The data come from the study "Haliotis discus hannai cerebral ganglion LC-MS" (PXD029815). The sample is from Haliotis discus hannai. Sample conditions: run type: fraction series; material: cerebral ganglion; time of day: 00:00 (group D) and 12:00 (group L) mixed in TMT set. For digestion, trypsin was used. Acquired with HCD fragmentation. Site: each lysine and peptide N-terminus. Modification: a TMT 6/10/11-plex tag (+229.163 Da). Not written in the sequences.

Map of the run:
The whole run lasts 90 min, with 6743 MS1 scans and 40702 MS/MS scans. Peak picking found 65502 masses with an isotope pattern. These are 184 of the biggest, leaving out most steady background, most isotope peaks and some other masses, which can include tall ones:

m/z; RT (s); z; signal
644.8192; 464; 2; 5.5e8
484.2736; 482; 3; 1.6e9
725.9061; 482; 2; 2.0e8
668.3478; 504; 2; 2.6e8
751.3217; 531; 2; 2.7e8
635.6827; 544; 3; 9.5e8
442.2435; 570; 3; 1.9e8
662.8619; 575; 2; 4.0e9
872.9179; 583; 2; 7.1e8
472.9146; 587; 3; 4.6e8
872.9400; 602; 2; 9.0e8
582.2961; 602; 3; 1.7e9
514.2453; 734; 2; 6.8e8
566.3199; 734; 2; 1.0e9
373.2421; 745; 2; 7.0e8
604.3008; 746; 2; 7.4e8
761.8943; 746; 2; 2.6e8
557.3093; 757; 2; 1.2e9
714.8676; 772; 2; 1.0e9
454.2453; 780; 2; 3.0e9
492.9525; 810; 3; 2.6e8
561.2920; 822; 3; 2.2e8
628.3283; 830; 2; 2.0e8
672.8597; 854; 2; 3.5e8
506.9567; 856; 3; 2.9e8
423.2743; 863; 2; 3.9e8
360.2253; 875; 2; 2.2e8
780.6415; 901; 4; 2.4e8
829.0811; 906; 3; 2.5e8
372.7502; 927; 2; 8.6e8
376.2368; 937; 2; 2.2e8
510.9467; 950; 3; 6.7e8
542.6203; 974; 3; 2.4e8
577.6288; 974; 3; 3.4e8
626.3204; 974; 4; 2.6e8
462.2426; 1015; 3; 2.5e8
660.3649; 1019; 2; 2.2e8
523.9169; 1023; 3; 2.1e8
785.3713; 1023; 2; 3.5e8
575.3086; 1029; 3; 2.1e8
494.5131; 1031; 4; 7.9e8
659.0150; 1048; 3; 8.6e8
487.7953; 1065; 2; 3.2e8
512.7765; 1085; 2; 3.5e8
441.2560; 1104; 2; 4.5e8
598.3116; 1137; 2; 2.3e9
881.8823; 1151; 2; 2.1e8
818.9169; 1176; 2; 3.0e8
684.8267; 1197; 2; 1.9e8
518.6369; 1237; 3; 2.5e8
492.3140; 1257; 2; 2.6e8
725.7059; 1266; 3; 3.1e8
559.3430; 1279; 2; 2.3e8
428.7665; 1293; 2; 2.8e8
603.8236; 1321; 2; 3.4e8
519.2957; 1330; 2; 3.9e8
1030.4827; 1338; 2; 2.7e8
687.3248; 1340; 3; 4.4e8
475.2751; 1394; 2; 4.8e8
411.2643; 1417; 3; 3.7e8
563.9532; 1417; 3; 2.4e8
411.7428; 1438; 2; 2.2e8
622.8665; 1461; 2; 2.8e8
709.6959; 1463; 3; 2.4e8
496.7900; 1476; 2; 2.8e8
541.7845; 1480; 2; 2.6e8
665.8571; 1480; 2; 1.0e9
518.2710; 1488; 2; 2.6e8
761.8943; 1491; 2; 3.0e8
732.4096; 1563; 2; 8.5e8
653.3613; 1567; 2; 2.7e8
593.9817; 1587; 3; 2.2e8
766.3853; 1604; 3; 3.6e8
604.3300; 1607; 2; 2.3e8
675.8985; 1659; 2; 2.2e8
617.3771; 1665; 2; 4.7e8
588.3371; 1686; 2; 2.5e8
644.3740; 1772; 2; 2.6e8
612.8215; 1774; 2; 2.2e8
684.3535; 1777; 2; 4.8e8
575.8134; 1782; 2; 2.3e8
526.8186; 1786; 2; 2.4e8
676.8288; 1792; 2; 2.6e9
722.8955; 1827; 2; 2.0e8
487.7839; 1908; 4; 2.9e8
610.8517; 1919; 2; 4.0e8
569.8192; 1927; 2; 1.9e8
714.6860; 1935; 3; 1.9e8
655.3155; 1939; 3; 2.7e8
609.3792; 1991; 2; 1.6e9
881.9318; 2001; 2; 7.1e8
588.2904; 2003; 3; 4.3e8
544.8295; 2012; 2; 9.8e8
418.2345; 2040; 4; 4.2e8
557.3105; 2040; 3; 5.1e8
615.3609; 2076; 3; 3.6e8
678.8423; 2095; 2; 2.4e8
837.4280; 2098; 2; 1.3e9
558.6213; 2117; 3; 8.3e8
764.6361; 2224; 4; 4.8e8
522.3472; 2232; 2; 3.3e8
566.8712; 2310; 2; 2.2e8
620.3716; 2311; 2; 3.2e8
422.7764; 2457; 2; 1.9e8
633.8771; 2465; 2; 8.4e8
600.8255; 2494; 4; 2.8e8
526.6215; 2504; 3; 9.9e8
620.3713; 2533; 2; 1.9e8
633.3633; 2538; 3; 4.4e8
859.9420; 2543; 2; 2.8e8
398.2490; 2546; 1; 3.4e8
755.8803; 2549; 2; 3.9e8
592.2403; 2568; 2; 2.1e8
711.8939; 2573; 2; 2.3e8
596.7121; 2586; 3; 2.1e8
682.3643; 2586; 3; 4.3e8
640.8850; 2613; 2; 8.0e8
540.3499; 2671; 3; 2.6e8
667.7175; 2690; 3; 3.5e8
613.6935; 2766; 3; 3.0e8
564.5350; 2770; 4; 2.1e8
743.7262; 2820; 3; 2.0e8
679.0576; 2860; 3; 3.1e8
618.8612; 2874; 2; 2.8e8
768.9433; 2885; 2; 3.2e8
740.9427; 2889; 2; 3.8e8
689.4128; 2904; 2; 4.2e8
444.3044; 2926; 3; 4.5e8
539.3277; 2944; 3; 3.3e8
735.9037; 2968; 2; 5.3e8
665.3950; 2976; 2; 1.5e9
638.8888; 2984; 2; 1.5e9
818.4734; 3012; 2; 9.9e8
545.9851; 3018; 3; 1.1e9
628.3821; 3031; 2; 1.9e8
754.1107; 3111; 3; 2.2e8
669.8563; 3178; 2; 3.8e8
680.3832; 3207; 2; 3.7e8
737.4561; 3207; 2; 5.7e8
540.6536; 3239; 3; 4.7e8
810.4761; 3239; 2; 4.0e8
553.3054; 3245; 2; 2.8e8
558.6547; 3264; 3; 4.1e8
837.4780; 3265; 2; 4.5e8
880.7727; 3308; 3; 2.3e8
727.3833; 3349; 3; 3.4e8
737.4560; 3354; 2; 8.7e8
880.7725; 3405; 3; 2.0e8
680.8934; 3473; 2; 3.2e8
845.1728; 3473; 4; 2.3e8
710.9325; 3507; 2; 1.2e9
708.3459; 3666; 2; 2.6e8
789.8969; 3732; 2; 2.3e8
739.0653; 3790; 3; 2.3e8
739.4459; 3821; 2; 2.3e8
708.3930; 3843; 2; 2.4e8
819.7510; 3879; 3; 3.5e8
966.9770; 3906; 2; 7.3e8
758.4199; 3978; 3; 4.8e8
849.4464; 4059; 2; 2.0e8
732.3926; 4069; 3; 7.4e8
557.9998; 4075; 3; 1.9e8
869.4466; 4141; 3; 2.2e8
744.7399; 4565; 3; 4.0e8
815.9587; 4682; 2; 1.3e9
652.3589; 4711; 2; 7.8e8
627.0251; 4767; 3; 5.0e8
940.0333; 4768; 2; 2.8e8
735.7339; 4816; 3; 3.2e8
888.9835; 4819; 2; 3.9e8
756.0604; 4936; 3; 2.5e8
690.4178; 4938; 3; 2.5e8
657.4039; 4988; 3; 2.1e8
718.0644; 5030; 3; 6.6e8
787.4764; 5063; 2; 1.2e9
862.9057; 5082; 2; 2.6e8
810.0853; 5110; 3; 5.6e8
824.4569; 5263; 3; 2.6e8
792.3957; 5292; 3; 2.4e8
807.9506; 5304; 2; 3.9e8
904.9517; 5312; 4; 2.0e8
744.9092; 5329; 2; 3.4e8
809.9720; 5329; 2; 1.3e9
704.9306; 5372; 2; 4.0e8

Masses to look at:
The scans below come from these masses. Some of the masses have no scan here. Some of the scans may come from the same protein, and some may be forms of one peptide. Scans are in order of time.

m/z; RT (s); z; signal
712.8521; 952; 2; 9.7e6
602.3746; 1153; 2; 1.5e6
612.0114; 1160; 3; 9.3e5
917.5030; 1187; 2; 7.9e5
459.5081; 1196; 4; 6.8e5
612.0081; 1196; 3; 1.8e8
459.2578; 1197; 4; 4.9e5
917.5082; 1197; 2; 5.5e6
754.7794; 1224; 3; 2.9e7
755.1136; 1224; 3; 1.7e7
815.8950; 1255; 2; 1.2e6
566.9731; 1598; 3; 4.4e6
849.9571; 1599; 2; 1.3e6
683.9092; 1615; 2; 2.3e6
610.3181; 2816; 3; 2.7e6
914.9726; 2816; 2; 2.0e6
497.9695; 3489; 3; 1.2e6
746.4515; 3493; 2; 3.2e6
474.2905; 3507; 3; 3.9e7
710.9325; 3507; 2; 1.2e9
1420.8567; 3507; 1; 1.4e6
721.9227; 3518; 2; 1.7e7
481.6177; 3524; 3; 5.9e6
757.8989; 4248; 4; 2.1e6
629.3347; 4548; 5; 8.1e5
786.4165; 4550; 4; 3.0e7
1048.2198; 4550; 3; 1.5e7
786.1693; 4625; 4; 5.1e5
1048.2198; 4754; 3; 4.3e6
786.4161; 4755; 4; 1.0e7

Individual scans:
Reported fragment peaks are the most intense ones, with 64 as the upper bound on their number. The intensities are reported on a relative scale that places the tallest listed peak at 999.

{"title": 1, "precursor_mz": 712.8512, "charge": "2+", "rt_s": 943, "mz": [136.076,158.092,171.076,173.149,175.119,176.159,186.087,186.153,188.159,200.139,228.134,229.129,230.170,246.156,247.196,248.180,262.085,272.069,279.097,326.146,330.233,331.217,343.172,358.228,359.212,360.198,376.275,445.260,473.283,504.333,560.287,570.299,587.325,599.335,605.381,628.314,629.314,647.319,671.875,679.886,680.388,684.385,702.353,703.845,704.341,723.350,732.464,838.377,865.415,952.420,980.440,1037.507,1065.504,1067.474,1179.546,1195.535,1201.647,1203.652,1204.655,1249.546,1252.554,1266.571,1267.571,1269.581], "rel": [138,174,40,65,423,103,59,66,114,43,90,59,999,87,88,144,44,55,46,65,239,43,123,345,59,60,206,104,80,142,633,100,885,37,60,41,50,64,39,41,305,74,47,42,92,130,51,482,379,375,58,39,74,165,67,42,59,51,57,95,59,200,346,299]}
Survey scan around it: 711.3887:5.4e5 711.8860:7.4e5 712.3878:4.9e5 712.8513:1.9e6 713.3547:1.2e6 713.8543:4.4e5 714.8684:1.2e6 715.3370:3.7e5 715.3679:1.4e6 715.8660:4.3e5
Top hit: QSDYDNLNAR (99%)
Protein: Paramyosin (A0A286QYA2, Haliotis discus)
Marked peaks:
136.076 → imm Y
158.092 → y1-NH3+
175.119 → y1+
186.087 → int(NA)
200.139 → int(NL-CO)
228.134 → int(NL)
229.129 → y2-NH3+
230.170 → whole tag
246.156 → y2+
279.097 → int(DY)
330.233 → a1+
343.172 → y3-NH3+
358.228 → b1+
360.198 → y3+
445.260 → b2+
473.283 → y4+
560.287 → b3+
570.299 → y5-NH3+
587.325 → y5+
702.353 → y6+
703.845 → precursor-H2O++
704.341 → precursor-NH3++
723.350 → b4+
838.377 → b5+
865.415 → y7+
952.420 → b6+
980.440 → y8+
1037.507 → a7+
1065.504 → b7+
1067.474 → y9+
1179.546 → b8+

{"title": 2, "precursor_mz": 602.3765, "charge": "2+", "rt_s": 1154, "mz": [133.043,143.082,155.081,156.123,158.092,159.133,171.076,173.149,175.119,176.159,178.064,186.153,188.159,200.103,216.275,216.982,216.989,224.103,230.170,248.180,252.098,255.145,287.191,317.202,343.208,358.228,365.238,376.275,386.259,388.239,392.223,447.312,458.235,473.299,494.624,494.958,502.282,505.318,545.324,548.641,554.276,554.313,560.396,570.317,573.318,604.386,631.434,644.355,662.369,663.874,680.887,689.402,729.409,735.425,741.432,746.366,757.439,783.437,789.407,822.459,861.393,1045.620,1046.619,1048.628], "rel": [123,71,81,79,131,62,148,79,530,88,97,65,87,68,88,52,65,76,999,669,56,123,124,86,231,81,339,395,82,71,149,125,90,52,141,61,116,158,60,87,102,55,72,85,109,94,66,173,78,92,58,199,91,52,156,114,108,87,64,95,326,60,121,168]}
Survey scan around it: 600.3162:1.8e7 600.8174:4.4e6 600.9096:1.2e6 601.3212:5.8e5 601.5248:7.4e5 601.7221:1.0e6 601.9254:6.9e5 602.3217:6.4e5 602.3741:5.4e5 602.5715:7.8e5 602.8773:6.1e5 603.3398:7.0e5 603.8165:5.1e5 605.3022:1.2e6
Top hit: SANAALAK (90%)
Protein: Paramyosin (A0A286QYA2, Haliotis discus)
Marked peaks:
230.170 → whole tag
317.202 → b1+
376.275 → y1+
388.239 → b2+
447.312 → y2+
502.282 → b3+
545.324 → a4+
560.396 → y3+
573.318 → b4+
631.434 → y4+
644.355 → b5+
757.439 → b6+

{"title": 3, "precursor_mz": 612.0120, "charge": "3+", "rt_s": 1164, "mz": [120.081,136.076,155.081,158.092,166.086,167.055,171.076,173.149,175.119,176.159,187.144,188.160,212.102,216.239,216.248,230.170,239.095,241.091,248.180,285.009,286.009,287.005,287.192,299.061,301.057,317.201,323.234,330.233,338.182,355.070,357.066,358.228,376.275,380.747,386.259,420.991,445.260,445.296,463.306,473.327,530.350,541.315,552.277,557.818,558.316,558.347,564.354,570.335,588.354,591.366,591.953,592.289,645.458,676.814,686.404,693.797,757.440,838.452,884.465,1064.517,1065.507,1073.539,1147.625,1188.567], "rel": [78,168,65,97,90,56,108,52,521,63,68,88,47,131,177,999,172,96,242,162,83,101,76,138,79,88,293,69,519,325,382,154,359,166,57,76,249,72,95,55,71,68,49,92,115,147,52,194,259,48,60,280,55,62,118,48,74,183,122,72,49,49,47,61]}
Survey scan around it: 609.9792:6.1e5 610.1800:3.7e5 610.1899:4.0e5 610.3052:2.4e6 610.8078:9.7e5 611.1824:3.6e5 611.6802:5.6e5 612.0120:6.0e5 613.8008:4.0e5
Top hit: SQLQASNDDLKR via the M+1 peak (99%)
Protein: Paramyosin (A0A286QYA2, Haliotis discus)
Marked peaks:
158.092 → y1-NH3+
175.119 → y1+
230.170 → whole tag
317.201 → b1+
323.234 → y3++
380.747 → y4++
445.260 → b2+
530.350 → a3+
541.315 → b3-NH3+
558.347 → b3+
645.458 → y3+
686.404 → b4+
757.440 → b5+
1073.539 → b8+
1147.625 → y8+
1188.567 → b9+

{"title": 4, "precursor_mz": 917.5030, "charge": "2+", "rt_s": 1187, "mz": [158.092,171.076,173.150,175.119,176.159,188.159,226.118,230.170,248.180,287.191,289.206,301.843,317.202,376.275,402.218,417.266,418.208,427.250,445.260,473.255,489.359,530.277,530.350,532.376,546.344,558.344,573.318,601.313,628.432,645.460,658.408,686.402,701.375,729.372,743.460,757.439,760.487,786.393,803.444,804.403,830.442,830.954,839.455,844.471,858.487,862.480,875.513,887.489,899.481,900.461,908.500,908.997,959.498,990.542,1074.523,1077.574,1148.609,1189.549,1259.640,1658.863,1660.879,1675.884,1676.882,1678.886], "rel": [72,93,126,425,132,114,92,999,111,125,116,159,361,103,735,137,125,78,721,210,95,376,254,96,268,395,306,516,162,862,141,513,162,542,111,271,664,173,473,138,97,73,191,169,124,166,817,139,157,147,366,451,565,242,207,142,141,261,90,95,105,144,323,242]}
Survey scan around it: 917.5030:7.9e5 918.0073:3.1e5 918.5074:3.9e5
Top hit: SQLQASN[Deamidated]DDLKR (99%)
Protein: Paramyosin (A0A286QYA2, Haliotis discus)
Marked peaks:
158.092 → y1-NH3+
175.119 → y1+
230.170 → whole tag
289.206 → a1+
317.202 → b1+
417.266 → a2+
427.250 → b2-H2O+
445.260 → b2+
530.350 → a3+
532.376 → y2+
558.344 → b3+
628.432 → y3-NH3+
645.460 → y3+
658.408 → a4+
686.402 → b4+
743.460 → y4-NH3+
757.439 → b5+
760.487 → y4+
844.471 → b6+
858.487 → y5-NH3+
875.513 → y5+
908.500 → precursor-H2O++
908.997 → precursor-NH3++
959.498 → b7+
990.542 → y6+
1074.523 → b8+
1077.574 → y7+
1148.609 → y8+
1189.549 → b9+
1259.640 → y9-NH3+

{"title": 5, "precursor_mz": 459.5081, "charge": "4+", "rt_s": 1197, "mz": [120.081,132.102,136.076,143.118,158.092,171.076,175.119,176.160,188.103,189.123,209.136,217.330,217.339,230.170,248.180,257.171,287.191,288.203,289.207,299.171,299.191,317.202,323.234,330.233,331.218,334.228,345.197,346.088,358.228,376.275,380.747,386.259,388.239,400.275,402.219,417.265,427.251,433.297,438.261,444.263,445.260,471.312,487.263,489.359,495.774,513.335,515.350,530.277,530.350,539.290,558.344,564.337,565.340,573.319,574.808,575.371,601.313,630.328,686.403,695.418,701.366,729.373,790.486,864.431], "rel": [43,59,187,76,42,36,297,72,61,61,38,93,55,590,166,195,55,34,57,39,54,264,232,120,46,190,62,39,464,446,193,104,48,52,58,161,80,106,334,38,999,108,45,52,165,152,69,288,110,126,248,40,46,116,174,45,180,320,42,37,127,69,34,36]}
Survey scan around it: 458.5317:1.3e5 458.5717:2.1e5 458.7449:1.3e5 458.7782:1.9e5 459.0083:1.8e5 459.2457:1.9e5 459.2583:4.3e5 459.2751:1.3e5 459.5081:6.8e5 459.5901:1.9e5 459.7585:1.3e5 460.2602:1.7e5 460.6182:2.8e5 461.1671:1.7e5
Top hit: SQLQASN[Deamidated]DDLKR via the M+1 peak (90%)
Protein: Paramyosin (A0A286QYA2, Haliotis discus)
Marked peaks:
158.092 → y1-NH3+
175.119 → y1+
230.170 → whole tag
289.207 → a1+
317.202 → b1+
323.234 → y3++
346.088 → int(N[Deamidated]DD)
380.747 → y4++
417.265 → a2+
427.251 → b2-H2O+
438.261 → y5++
445.260 → b2+
487.263 → y6-NH3++
495.774 → y6++
515.350 → y2-NH3+
530.350 → a3+
539.290 → y7++
558.344 → b3+
574.808 → y8++
630.328 → y9-NH3++
686.403 → b4+

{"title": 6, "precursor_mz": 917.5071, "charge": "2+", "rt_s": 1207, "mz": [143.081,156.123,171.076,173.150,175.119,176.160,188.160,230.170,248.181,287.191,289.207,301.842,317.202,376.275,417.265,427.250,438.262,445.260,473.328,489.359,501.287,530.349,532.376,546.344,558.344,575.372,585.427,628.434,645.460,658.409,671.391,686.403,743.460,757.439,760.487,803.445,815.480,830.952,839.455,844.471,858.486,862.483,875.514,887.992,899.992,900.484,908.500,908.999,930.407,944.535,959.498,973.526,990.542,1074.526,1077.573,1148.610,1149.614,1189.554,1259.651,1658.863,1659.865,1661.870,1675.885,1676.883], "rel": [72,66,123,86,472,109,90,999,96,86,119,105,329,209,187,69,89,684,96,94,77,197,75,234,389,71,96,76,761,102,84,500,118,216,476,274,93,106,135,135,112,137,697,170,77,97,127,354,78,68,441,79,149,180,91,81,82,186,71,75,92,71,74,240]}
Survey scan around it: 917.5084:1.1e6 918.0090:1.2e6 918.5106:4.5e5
The same precursor as scan 4 and at about the same time. The peaks in common include that scan's y1+, y2+, y3+, y4+, y5+, y6+, y7+ and y8+.
Top hit: SQLQASN[Deamidated]DDLKR (99%)
Protein: Paramyosin (A0A286QYA2, Haliotis discus)
Marked peaks:
175.119 → y1+
230.170 → whole tag
289.207 → a1+
317.202 → b1+
417.265 → a2+
427.250 → b2-H2O+
445.260 → b2+
530.349 → a3+
532.376 → y2+
558.344 → b3+
628.434 → y3-NH3+
645.460 → y3+
658.409 → a4+
686.403 → b4+
743.460 → y4-NH3+
757.439 → b5+
760.487 → y4+
844.471 → b6+
858.486 → y5-NH3+
875.514 → y5+
908.500 → precursor-H2O++
908.999 → precursor-NH3++
959.498 → b7+
990.542 → y6+
1074.526 → b8+
1077.573 → y7+
1148.610 → y8+
1149.614 → y8+ isotope
1189.554 → b9+
1259.651 → y9-NH3+

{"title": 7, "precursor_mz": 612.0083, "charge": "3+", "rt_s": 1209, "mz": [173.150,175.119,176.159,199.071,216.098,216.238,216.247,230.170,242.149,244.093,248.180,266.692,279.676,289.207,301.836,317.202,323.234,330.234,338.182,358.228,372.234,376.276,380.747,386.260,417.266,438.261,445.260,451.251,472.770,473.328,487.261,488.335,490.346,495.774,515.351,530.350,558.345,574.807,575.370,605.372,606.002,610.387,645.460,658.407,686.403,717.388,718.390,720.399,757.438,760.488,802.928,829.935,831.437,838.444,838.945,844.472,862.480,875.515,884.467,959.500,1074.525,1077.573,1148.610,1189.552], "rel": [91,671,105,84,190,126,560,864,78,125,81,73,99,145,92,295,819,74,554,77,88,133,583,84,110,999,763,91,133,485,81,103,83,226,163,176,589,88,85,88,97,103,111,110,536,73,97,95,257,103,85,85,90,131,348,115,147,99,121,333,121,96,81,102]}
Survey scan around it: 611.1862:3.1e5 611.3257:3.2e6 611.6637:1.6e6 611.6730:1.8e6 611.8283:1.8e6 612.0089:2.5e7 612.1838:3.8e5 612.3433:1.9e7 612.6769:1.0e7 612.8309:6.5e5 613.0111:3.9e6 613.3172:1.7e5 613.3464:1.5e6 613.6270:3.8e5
The same neutral mass as scan 6, at another charge and at about the same time. Shared peaks include that scan's b8+, b9+, y1+, y3+, y4+, y5+, y7+ and y8+.
Top hit: SQLQASN[Deamidated]DDLKR (99%)
Protein: Paramyosin (A0A286QYA2, Haliotis discus)
Marked peaks:
175.119 → y1+
230.170 → whole tag
242.149 → int(QL)
266.692 → y2++
289.207 → a1+
317.202 → b1+
323.234 → y3++
372.234 → y4-NH3++
380.747 → y4++
417.266 → a2+
438.261 → y5++
445.260 → b2+
487.261 → y6-NH3++
495.774 → y6++
515.351 → y2-NH3+
530.350 → a3+
558.345 → b3+
574.807 → y8++
606.002 → precursor-H2O+++
645.460 → y3+
658.407 → a4+
686.403 → b4+
757.438 → b5+
760.488 → y4+
844.472 → b6+
875.515 → y5+
959.500 → b7+
1074.525 → b8+
1077.573 → y7+
1148.610 → y8+
1189.552 → b9+

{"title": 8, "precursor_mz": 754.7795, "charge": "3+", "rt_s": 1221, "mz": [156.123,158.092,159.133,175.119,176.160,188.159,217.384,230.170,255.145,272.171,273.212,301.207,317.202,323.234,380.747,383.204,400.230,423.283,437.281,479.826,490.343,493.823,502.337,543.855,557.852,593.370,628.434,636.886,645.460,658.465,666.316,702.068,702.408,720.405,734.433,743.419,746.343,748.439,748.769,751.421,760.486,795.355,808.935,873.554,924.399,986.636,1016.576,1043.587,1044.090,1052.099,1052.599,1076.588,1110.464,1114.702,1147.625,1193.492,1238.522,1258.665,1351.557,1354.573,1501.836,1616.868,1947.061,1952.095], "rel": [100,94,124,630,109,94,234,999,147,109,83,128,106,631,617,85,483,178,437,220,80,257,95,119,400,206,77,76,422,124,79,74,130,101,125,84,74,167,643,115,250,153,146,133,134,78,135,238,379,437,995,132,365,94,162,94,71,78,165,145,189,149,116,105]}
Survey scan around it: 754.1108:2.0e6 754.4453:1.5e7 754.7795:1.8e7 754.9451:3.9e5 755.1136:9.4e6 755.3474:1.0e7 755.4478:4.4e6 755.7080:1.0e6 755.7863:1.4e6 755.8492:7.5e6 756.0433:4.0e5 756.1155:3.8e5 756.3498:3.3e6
Top hit: AKSQLQASNDDLKR via the M+1 peak (99%)
Protein: Paramyosin (A0A286QYA2, Haliotis discus)
Marked peaks:
158.092 → y1-NH3+
175.119 → y1+
230.170 → whole tag
273.212 → a1+
301.207 → b1+
323.234 → y3++
380.747 → y4++
437.281 → b4++
493.823 → b5++
557.852 → b6++
593.370 → b7++
628.434 → y3-NH3+
636.886 → b8++
645.460 → y3+
658.465 → b2+
748.439 → precursor-H2O+++
748.769 → precursor-NH3+++
751.421 → b10++
760.486 → y4+
808.935 → b11++
873.554 → b4+
986.636 → b5+
1076.588 → y7+
1114.702 → b6+
1147.625 → y8+
1258.665 → y9-NH3+
1501.836 → b10+
1616.868 → b11+

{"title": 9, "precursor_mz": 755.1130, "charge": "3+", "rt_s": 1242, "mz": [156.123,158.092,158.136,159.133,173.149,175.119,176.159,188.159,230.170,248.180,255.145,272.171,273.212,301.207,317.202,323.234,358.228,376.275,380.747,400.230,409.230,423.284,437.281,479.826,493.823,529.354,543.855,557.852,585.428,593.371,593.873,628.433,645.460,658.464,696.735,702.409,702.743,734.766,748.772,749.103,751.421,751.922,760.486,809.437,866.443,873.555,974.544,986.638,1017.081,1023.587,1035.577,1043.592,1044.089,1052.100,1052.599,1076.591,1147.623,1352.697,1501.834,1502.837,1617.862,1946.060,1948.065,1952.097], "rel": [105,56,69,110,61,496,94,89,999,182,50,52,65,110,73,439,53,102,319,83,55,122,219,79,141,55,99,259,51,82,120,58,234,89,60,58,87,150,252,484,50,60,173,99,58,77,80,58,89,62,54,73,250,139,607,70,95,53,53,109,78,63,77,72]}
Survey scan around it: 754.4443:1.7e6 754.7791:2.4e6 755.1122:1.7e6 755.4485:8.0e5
Top hit: AKSQLQASNDDLKR via the M+2 peak (99%)
Protein: Paramyosin (A0A286QYA2, Haliotis discus)
Marked peaks:
158.092 → y1-NH3+
175.119 → y1+
230.170 → whole tag
273.212 → a1+
301.207 → b1+
323.234 → y3++
380.747 → y4++
437.281 → b4++
493.823 → b5++
557.852 → b6++
593.371 → b7++
593.873 → b7++ isotope
628.433 → y3-NH3+
645.460 → y3+
658.464 → b2+
748.772 → precursor-NH3+++
749.103 → precursor-NH3+++ isotope
751.421 → b10++
751.922 → b10++ isotope
760.486 → y4+
873.555 → b4+
986.638 → b5+
1076.591 → y7+
1147.623 → y8+
1501.834 → b10+
1502.837 → b10+ isotope

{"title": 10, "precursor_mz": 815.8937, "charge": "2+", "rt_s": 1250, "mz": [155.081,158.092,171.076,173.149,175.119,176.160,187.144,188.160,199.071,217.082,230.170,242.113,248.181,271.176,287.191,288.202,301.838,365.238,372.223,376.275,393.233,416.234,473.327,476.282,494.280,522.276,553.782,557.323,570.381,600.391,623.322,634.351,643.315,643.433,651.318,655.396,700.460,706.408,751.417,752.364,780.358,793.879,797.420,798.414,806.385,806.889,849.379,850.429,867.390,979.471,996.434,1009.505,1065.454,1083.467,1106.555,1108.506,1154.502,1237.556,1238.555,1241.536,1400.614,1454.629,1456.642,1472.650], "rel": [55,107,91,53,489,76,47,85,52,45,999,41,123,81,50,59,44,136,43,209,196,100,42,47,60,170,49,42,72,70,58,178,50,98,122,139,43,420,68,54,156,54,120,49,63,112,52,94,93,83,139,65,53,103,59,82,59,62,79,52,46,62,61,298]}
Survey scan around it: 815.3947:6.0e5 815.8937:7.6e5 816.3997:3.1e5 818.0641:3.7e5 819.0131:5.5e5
Top hit: YEEESESASTLR via the M+1 peak (99%)
Protein: Paramyosin (A0A286QYA2, Haliotis discus)
Marked peaks:
158.092 → y1-NH3+
175.119 → y1+
199.071 → int(ES-H2O)
217.082 → int(ES)
230.170 → whole tag
271.176 → y2-NH3+
288.202 → y2+
365.238 → a1+
372.223 → y3-NH3+
393.233 → b1+
476.282 → y4+
494.280 → a2+
522.276 → b2+
623.322 → a3+
634.351 → y6+
651.318 → b3+
752.364 → a4+
780.358 → b4+
806.385 → precursor-H2O++
806.889 → precursor-H2O++ isotope
849.379 → b5-H2O+
850.429 → y8+
867.390 → b5+
979.471 → y9+
996.434 → b6+
1065.454 → b7-H2O+
1083.467 → b7+
1108.506 → y10+
1154.502 → b8+
1237.556 → y11+
1238.555 → y11+ isotope
1241.536 → b9+

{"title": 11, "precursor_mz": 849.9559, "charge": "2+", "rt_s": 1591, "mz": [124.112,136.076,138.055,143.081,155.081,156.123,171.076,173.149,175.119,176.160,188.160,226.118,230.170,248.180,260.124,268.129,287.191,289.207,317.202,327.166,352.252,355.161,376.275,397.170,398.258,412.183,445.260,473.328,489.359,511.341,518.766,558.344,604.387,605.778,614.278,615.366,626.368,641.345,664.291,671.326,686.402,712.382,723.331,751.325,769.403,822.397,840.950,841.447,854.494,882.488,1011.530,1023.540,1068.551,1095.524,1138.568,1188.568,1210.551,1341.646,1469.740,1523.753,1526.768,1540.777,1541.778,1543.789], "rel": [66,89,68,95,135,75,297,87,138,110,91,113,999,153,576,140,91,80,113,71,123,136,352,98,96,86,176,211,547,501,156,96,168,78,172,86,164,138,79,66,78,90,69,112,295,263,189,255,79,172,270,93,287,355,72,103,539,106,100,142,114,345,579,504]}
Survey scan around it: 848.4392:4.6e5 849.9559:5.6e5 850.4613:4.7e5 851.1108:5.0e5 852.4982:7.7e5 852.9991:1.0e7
Relative to scan 4, the neutral mass is about 135.09 Da lighter. The peaks in common include scan 4's b1+, b2+, b3+ and b4+.
Top hit: SQLQASNDDLK plus a sodium ion in place of a proton (+21.982 Da), site not determined (90%)
Protein: Paramyosin (A0A286QYA2, Haliotis discus)
Marked peaks:
230.170 → whole tag
289.207 → a1+
317.202 → b1+
376.275 → y1+
445.260 → b2+
489.359 → y2+
558.344 → b3+
604.387 → y3+
686.402 → b4+
840.950 → precursor-H2O++
841.447 → precursor-NH3++
1095.524 → b8+
1210.551 → b9+

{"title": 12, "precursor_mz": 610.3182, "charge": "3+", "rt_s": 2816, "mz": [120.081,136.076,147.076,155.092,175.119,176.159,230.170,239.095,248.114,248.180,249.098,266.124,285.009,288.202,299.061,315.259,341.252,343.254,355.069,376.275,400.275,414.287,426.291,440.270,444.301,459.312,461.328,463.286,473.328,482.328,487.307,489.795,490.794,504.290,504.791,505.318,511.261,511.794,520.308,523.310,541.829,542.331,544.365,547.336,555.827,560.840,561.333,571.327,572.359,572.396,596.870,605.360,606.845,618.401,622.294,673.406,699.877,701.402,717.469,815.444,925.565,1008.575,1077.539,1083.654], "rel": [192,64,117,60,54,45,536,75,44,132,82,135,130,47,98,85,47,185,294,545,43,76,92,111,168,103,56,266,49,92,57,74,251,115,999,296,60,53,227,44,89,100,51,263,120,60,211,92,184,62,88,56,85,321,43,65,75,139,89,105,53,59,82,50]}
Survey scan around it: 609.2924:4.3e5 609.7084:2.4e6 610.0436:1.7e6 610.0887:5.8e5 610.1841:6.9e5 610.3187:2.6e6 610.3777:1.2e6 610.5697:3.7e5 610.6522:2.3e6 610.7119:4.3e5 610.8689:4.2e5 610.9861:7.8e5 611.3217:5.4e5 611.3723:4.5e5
Top hit: LTQENFDLQHQVQ (99%)
Protein: Paramyosin (A0A286QYA2, Haliotis discus)
Marked peaks:
120.081 → imm F
147.076 → y1+
230.170 → whole tag
315.259 → a1+
343.254 → b1+
426.291 → b2-H2O+
444.301 → b2+
511.261 → y4+
544.365 → a3+
572.359 → b3+
622.294 → y5-NH3+
673.406 → a4+
701.402 → b4+
815.444 → b5+
1077.539 → b7+

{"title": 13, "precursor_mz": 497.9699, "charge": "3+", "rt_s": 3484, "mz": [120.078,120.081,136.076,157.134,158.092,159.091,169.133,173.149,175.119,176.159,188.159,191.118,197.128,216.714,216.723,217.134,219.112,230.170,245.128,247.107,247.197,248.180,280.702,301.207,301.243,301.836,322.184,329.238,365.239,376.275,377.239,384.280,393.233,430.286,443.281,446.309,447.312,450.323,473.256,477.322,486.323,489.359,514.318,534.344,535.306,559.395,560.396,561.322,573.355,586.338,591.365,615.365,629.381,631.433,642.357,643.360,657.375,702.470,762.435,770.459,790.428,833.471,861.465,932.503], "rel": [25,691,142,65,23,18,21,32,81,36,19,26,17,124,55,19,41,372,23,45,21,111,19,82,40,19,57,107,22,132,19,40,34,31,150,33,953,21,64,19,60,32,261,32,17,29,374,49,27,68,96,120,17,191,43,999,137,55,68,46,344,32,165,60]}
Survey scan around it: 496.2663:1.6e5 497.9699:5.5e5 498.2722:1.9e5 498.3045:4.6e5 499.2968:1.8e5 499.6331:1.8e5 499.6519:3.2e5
Top hit: VNAEFAALKA (99%)
Protein: Paramyosin (A0A286QYA2, Haliotis discus)
Marked peaks:
120.081 → imm F
191.118 → int(FA-CO)
219.112 → int(FA)
230.170 → whole tag
280.702 → y3++
301.243 → a1+
329.238 → b1+
430.286 → y2-NH3+
443.281 → b2+
447.312 → y2+
486.323 → a3+
514.318 → b3+
560.396 → y3+
615.365 → a4+
631.433 → y4+
643.360 → b4+
702.470 → y5+
762.435 → a5+
790.428 → b5+
833.471 → a6+
861.465 → b6+
932.503 → b7+

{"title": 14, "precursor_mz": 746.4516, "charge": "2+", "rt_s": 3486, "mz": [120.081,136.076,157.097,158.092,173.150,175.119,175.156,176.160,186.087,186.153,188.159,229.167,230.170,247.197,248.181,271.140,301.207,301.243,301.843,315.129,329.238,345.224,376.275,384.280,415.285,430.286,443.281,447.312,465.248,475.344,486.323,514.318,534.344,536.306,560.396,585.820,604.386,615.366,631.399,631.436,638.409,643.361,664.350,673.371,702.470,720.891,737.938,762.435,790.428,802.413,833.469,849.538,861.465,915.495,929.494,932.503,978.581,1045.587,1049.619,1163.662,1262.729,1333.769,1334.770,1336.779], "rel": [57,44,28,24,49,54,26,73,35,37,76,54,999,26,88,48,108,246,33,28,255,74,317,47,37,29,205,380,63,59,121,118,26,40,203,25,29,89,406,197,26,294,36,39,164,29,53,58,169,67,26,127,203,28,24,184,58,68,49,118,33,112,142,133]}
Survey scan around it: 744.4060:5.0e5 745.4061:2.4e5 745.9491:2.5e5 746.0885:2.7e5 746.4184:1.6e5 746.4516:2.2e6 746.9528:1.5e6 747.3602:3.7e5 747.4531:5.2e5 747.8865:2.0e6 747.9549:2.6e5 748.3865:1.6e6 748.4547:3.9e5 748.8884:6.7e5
Same neutral mass as scan 13, at another charge and at about the same time. Shared peaks include scan 13's b4+, b5+, b6+, b7+, y2+, y3+, y4+ and y5+.
Top hit: VNAEFAALKA (99%)
Protein: Paramyosin (A0A286QYA2, Haliotis discus)
Marked peaks:
120.081 → imm F
158.092 → int(NA-CO)
186.087 → int(NA)
230.170 → whole tag
301.243 → a1+
315.129 → int(NAE)
329.238 → b1+
415.285 → a2+
430.286 → y2-NH3+
443.281 → b2+
447.312 → y2+
486.323 → a3+
514.318 → b3+
560.396 → y3+
615.366 → a4+
631.436 → y4+
643.361 → b4+
702.470 → y5+
737.938 → precursor-NH3++
762.435 → a5+
790.428 → b5+
833.469 → a6+
849.538 → y6+
861.465 → b6+
932.503 → b7+
978.581 → y7+
1045.587 → b8+
1049.619 → y8+
1163.662 → y9+

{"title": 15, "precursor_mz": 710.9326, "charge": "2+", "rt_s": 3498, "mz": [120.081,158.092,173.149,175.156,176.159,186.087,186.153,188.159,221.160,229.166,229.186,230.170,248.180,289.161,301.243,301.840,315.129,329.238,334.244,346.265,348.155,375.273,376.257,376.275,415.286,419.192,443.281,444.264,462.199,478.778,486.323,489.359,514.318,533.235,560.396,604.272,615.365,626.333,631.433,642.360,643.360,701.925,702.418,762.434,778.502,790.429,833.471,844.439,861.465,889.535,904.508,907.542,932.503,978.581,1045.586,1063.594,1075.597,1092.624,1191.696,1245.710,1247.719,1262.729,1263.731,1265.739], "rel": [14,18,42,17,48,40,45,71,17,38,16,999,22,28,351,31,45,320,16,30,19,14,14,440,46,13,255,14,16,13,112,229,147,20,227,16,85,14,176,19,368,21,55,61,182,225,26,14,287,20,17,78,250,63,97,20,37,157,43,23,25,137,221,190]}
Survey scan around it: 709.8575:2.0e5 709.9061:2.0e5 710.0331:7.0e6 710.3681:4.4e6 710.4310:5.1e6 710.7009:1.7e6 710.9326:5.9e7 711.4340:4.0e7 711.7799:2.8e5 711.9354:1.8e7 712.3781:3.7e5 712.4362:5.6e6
Compared with scan 13, this peptide measures about 71.04 Da lighter. Recurring here: that scan's b1+, b2+, b3+, b4+, b5+, b6+ and b7+. Shifted by that mass: scan 13's y2+ to 376.275 (y1+ here), y3+ to 489.359 (y2+ here), y4+ to 560.396 (y3+ here), y5+ to 631.433 (y4+ here).
Top hit: VNAEFAALK (99%)
Protein: Paramyosin (A0A286QYA2, Haliotis discus)
Marked peaks:
120.081 → imm F
158.092 → int(NA-CO)
186.087 → int(NA)
230.170 → whole tag
301.243 → a1+
315.129 → int(NAE)
329.238 → b1+
348.155 → int(AEF)
376.275 → y1+
415.286 → a2+
419.192 → int(AEFA)
443.281 → b2+
462.199 → int(NAEF)
486.323 → a3+
489.359 → y2+
514.318 → b3+
560.396 → y3+
615.365 → a4+
626.333 → b4-NH3+
631.433 → y4+
643.360 → b4+
701.925 → precursor-H2O++
702.418 → precursor-NH3++
762.434 → a5+
778.502 → y5+
790.429 → b5+
833.471 → a6+
844.439 → b6-NH3+
861.465 → b6+
889.535 → y6-H2O+
904.508 → a7+
907.542 → y6+
932.503 → b7+
978.581 → y7+
1045.586 → b8+
1075.597 → y8-NH3+
1092.624 → y8+

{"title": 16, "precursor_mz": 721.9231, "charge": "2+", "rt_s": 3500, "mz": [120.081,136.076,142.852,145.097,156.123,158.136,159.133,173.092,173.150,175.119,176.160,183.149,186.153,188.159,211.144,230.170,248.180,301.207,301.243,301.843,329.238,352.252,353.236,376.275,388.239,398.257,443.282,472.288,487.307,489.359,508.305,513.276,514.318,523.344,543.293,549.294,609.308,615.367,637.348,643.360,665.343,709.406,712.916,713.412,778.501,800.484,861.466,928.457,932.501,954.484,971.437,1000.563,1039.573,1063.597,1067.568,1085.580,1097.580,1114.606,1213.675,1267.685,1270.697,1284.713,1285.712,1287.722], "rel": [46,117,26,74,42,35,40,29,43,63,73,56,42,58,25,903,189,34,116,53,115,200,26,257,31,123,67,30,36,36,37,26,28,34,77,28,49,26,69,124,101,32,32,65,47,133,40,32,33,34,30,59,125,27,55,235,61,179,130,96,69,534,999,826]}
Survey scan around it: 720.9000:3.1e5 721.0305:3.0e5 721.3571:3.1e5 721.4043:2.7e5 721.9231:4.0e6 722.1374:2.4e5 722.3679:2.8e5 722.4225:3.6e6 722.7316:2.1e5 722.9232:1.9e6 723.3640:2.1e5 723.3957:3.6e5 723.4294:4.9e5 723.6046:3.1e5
Relative to scan 15, this peptide measures about 21.98 Da heavier. The peaks in common include that scan's b1+, b2+, b3+, y1+, y2+ and y5+. Shifted by that mass: scan 15's b4+ to 665.343, b7+ to 954.484, b8+ to 1067.568, y7+ to 1000.563, y8+ to 1114.606.
Top hit: VNAEFAALK with a sodium ion in place of a proton (+21.982 Da); the site is not settled (90%)
Protein: Paramyosin (A0A286QYA2, Haliotis discus)
Marked peaks:
120.081 → imm F
230.170 → whole tag
301.243 → a1+
329.238 → b1+
376.275 → y1+
443.282 → b2+
489.359 → y2+
514.318 → b3+
549.294 → y8-NH3++
637.348 → a4+
665.343 → b4+
712.916 → precursor-H2O++
713.412 → precursor-NH3++
778.501 → y5+
954.484 → b7+
1000.563 → y7+
1039.573 → a8+
1067.568 → b8+
1097.580 → y8-NH3+
1114.606 → y8+

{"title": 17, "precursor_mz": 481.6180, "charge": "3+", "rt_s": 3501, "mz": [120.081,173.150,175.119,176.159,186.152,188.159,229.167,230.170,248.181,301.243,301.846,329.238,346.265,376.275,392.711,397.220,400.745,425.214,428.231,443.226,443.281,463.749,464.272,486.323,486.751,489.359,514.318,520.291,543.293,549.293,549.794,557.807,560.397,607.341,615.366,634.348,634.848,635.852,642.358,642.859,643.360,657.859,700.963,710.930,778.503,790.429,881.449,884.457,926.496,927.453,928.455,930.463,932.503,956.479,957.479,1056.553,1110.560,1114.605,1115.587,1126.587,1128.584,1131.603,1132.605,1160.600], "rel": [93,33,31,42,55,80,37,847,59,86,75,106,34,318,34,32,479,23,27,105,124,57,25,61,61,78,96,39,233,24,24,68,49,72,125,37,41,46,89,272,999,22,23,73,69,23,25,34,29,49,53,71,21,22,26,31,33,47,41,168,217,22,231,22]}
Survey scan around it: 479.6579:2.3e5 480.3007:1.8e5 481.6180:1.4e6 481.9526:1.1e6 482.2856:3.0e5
Same neutral mass and time as scan 16, whose b2+, b3+, y2+, y5+ and y8+ recur. So it is probably the same peptide, though this scan can't settle it alone.
Top hit: no reliable match

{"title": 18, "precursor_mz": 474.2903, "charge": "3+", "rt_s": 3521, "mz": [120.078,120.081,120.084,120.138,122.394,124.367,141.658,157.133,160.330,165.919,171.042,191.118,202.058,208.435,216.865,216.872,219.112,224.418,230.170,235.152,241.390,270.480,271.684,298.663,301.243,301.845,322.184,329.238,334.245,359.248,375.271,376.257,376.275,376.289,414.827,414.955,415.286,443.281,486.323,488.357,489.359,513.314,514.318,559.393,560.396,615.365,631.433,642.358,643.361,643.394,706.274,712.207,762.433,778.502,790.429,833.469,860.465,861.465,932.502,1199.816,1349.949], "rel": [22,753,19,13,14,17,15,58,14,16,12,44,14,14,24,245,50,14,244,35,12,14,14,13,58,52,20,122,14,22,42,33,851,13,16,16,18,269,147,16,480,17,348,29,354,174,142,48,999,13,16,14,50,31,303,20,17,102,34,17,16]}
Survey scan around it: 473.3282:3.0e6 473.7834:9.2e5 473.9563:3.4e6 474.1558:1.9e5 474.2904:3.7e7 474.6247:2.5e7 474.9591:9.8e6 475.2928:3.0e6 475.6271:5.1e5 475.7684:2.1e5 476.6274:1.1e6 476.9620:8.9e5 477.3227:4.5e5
Same neutral mass as scan 15, at another charge and at about the same time. The peaks in common include that scan's b5+, b6+, b7+, y1+, y2+, y3+, y4+ and y5+.
Top hit: VNAEFAALK (99%)
Protein: Paramyosin (A0A286QYA2, Haliotis discus)
Marked peaks:
120.081 → imm F
191.118 → int(FA-CO)
219.112 → int(FA)
230.170 → whole tag
301.243 → a1+
329.238 → b1+
359.248 → y1-NH3+
376.275 → y1+
415.286 → a2+
443.281 → b2+
486.323 → a3+
489.359 → y2+
514.318 → b3+
560.396 → y3+
615.365 → a4+
631.433 → y4+
643.361 → b4+
762.433 → a5+
778.502 → y5+
790.429 → b5+
833.469 → a6+
861.465 → b6+
932.502 → b7+

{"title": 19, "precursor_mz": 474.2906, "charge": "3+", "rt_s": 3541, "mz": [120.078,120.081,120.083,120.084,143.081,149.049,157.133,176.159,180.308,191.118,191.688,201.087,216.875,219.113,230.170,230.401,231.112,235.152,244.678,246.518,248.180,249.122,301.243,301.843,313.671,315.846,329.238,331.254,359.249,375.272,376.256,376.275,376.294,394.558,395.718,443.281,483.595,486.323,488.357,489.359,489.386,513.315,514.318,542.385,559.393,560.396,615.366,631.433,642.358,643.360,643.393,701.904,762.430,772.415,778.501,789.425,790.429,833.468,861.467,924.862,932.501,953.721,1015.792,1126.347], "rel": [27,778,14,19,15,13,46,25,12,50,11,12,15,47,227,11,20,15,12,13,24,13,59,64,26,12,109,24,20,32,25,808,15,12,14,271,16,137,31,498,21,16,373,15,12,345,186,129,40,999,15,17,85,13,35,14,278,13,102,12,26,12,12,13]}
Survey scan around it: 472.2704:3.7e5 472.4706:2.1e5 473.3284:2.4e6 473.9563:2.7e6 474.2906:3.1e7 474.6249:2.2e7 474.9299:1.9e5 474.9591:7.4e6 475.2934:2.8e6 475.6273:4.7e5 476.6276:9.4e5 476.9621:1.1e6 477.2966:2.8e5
Same neutral mass as scan 15, in a different charge state. The peaks in common include that scan's b5+, b6+, b7+, y1+, y2+, y3+, y4+ and y5+.
Top hit: VNAEFAALK (99%)
Protein: Paramyosin (A0A286QYA2, Haliotis discus)
Marked peaks:
120.081 → imm F
143.081 → int(AA)
191.118 → int(FA-CO)
201.087 → int(AE)
219.113 → int(FA)
230.170 → whole tag
301.243 → a1+
329.238 → b1+
359.249 → y1-NH3+
376.275 → y1+
443.281 → b2+
486.323 → a3+
489.359 → y2+
514.318 → b3+
542.385 → y3-H2O+
560.396 → y3+
615.366 → a4+
631.433 → y4+
643.360 → b4+
762.430 → a5+
772.415 → b5-H2O+
778.501 → y5+
790.429 → b5+
833.468 → a6+
861.467 → b6+
932.501 → b7+

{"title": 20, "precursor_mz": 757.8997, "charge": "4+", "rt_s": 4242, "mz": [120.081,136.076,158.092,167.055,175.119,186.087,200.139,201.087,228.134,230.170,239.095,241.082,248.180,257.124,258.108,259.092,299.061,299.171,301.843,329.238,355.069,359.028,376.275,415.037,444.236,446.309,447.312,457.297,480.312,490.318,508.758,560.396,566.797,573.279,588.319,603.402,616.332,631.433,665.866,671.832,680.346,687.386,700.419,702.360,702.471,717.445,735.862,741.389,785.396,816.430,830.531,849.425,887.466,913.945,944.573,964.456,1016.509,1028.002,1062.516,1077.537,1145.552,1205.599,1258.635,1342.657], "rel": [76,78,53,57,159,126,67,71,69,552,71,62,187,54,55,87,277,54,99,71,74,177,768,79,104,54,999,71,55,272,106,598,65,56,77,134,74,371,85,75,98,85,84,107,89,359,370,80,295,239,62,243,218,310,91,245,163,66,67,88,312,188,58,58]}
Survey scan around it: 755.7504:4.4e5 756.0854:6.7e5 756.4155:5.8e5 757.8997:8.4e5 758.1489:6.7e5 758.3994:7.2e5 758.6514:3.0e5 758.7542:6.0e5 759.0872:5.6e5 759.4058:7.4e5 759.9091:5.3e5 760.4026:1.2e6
Against scan 2, this peptide measures about 1824.83 Da heavier. Shared peaks include scan 2's y1+, y2+, y3+ and y4+.
Top hit: TQENFDLQHQVQELDSANAALAK (99%)
Protein: Paramyosin (A0A286QYA2, Haliotis discus)
Marked peaks:
120.081 → imm F
158.092 → int(AN-CO)
186.087 → int(AN)
200.139 → int(QV-CO)
228.134 → int(QV)
230.170 → whole tag
257.124 → int(ANA)
258.108 → int(QE)
376.275 → y1+
447.312 → y2+
560.396 → y3+
588.319 → b3+
631.433 → y4+
671.832 → b9++
702.360 → b4+
702.471 → y5+
735.862 → b10++
785.396 → b11++
849.425 → b5+
913.945 → b13++
964.456 → b6+
1028.002 → b15++
1062.516 → b16-H2O++
1077.537 → b7+
1205.599 → b8+
1342.657 → b9+

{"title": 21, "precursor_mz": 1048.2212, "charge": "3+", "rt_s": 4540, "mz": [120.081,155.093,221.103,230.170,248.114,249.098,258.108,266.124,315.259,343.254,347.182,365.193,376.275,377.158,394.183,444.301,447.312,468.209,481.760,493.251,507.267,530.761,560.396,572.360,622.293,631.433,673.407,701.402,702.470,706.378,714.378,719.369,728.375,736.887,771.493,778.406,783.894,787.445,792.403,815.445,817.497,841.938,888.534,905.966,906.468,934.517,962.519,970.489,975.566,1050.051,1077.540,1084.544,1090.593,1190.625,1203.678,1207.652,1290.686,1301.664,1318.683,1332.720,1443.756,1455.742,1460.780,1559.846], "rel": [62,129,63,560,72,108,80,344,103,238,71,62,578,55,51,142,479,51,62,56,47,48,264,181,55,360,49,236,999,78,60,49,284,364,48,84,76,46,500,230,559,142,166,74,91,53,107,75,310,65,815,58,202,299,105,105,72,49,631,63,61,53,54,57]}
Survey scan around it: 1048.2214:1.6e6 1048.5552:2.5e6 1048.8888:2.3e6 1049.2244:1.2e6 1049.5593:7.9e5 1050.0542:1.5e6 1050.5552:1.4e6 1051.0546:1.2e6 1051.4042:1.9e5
Compared with scan 20, the neutral mass is about 114.07 Da heavier. Recurring here: scan 20's y1+, y2+, y3+, y4+ and y5+.
Top hit: LTQENFDLQHQVQELDSAN[Deamidated]AALAK (99%)
Protein: Paramyosin (A0A286QYA2, Haliotis discus)
Marked peaks:
120.081 → imm F
230.170 → whole tag
258.108 → int(QE)
266.124 → int(QH)
315.259 → a1+
343.254 → b1+
365.193 → int(HQV)
376.275 → y1+
394.183 → int(QHQ)
444.301 → b2+
447.312 → y2+
493.251 → int(QHQV)
507.267 → int(LQHQ)
560.396 → y3+
572.360 → b3+
631.433 → y4+
673.407 → a4+
701.402 → b4+
702.470 → y5+
719.369 → b10-H2O++
728.375 → b10++
783.894 → b11-NH3++
787.445 → a5+
792.403 → b11++
815.445 → b5+
817.497 → y6+
841.938 → b12++
888.534 → y7+
905.966 → b13++
906.468 → b13++ isotope
934.517 → a6+
962.519 → b6+
970.489 → b14++
975.566 → y8+
1077.540 → b7+
1084.544 → b16++
1090.593 → y9+
1190.625 → b8+
1203.678 → y10+
1290.686 → a9+
1301.664 → b9-NH3+
1318.683 → b9+
1332.720 → y11+
1443.756 → y12-NH3+
1455.742 → b10+
1460.780 → y12+
1559.846 → y13+

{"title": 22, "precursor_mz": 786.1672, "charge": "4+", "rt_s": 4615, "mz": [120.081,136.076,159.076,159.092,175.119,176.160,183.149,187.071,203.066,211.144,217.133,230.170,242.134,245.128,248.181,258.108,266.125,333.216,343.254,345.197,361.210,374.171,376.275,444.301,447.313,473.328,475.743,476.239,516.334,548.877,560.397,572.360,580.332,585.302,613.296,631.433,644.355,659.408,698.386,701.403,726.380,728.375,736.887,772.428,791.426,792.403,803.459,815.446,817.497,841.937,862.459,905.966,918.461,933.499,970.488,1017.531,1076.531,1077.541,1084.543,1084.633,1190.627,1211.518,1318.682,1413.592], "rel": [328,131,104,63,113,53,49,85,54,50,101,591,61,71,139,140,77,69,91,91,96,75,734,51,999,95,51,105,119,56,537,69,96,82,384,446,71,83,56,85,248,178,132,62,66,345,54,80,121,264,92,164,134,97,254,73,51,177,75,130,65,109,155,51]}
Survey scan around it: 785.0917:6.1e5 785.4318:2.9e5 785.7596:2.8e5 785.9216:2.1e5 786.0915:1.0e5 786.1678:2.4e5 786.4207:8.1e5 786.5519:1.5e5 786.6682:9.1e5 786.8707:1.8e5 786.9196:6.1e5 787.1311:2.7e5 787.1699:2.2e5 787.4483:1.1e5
Against scan 21, the neutral mass is about 1.00 Da lighter. The peaks in common include scan 21's b12++, b13++, b14++, b16++, y1+, y2+, y3+ and y4+.
Top hit: LTQENFDLQHQVQELDSANAALAK (99%)
Protein: Paramyosin (A0A286QYA2, Haliotis discus)
Marked peaks:
120.081 → imm F
159.076 → int(SA)
203.066 → int(DS)
230.170 → whole tag
258.108 → int(QE)
266.125 → int(QH)
343.254 → b1+
376.275 → y1+
444.301 → b2+
447.313 → y2+
560.397 → y3+
572.360 → b3+
631.433 → y4+
701.403 → b4+
728.375 → b10++
792.403 → b11++
815.446 → b5+
841.937 → b12++
905.966 → b13++
970.488 → b14++
1077.541 → b7+
1084.543 → b16++
1190.627 → b8+
1318.682 → b9+

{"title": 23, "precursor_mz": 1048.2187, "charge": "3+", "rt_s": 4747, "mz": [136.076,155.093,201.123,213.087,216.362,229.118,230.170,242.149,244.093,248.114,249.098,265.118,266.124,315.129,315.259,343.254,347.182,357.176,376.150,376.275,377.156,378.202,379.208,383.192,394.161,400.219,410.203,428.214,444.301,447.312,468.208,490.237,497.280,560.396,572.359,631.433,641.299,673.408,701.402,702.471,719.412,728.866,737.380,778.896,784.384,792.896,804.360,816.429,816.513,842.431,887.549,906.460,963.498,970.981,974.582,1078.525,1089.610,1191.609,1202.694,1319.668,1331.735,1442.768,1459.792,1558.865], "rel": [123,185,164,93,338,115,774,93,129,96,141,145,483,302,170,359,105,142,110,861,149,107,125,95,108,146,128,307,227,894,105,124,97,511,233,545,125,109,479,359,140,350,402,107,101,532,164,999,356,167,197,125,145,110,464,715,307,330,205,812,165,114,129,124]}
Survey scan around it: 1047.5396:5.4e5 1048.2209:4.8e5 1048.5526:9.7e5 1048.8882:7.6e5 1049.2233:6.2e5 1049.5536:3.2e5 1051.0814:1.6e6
Same precursor as scan 21, but 3 min later. A modification may sit on another residue here, which would move the fragments between the two sites. Shared peaks include scan 21's b2+, b3+, b4+, y1+, y2+, y3+, y4+ and y5+.
Top hit: LTQEN[Deamidated]FDLQHQVQELDSANAALAK (99%)
Protein: Paramyosin (A0A286QYA2, Haliotis discus)
Marked peaks:
201.123 → int(DL-CO)
229.118 → int(DL)
230.170 → whole tag
242.149 → int(LQ)
266.124 → int(QH)
315.259 → a1+
343.254 → b1+
357.176 → int(DLQ)
376.275 → y1+
379.208 → int(LQH)
444.301 → b2+
447.312 → y2+
560.396 → y3+
572.359 → b3+
631.433 → y4+
673.408 → a4+
701.402 → b4+
702.471 → y5+
728.866 → b10++
784.384 → b11-NH3++
792.896 → b11++
816.429 → b5+
816.513 → y6+
842.431 → b12++
887.549 → y7+
906.460 → b13++
963.498 → b6+
970.981 → b14++
974.582 → y8+
1078.525 → b7+
1089.610 → y9+
1191.609 → b8+
1202.694 → y10+
1319.668 → b9+
1331.735 → y11+
1442.768 → y12-NH3+
1459.792 → y12+
1558.865 → y13+

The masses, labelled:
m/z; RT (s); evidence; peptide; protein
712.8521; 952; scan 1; QSDYDNLNAR; Paramyosin (A0A286QYA2)
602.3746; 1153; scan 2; SANAALAK; Paramyosin (A0A286QYA2)
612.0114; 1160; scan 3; SQLQASNDDLKR via the M+1 peak; Paramyosin (A0A286QYA2)
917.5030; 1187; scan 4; SQLQASN[Deamidated]DDLKR; Paramyosin (A0A286QYA2)
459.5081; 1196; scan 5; SQLQASN[Deamidated]DDLKR via the M+1 peak; Paramyosin (A0A286QYA2)
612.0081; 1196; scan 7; SQLQASN[Deamidated]DDLKR; Paramyosin (A0A286QYA2)
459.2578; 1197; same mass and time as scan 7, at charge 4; SQLQASN[Deamidated]DDLKR; Paramyosin (A0A286QYA2)
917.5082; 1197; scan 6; SQLQASN[Deamidated]DDLKR; Paramyosin (A0A286QYA2)
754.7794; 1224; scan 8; AKSQLQASNDDLKR via the M+1 peak; Paramyosin (A0A286QYA2)
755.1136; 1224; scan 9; AKSQLQASNDDLKR via the M+2 peak; Paramyosin (A0A286QYA2)
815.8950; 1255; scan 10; YEEESESASTLR via the M+1 peak; Paramyosin (A0A286QYA2)
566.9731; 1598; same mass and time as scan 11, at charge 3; SQLQASNDDLK with a sodium ion in place of a proton (+21.982 Da) (unlocalised); Paramyosin (A0A286QYA2)
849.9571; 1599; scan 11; SQLQASNDDLK with a sodium ion in place of a proton (+21.982 Da); the site is not settled; Paramyosin (A0A286QYA2)
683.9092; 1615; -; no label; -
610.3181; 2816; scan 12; LTQENFDLQHQVQ; Paramyosin (A0A286QYA2)
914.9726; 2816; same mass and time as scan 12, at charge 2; LTQENFDLQHQVQ; Paramyosin (A0A286QYA2)
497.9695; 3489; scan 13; VNAEFAALKA; Paramyosin (A0A286QYA2)
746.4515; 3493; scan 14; VNAEFAALKA; Paramyosin (A0A286QYA2)
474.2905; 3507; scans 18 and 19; VNAEFAALK; Paramyosin (A0A286QYA2)
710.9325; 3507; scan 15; VNAEFAALK; Paramyosin (A0A286QYA2)
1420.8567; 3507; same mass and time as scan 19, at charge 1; VNAEFAALK; Paramyosin (A0A286QYA2)
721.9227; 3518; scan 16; VNAEFAALK, carrying a sodium ion in place of a proton (+21.982 Da) at an undetermined site; Paramyosin (A0A286QYA2)
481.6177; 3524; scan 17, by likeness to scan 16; VNAEFAALK with a sodium ion in place of a proton (+21.982 Da) (unlocalised); Paramyosin (A0A286QYA2)
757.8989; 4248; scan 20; TQENFDLQHQVQELDSANAALAK; Paramyosin (A0A286QYA2)
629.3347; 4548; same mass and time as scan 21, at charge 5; LTQENFDLQHQVQELDSAN[Deamidated]AALAK; Paramyosin (A0A286QYA2)
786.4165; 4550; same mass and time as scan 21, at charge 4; LTQENFDLQHQVQELDSAN[Deamidated]AALAK; Paramyosin (A0A286QYA2)
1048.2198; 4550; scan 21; LTQENFDLQHQVQELDSAN[Deamidated]AALAK; Paramyosin (A0A286QYA2)
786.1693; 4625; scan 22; LTQENFDLQHQVQELDSANAALAK; Paramyosin (A0A286QYA2)
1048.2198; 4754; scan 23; LTQEN[Deamidated]FDLQHQVQELDSANAALAK; Paramyosin (A0A286QYA2)
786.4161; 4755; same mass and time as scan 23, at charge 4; LTQEN[Deamidated]FDLQHQVQELDSANAALAK; Paramyosin (A0A286QYA2)

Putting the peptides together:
- Scans 1, 2, 3, 4, 5, 6, 7, 8, 9, 10, 11, 12, 13, 14, 15, 16, 18, 19, 20, 21, 22 and 23: 11 peptides of Paramyosin (A0A286QYA2, Haliotis discus). These scans cover residues 202-239, 259-280 and 286-295 of its 860 residues.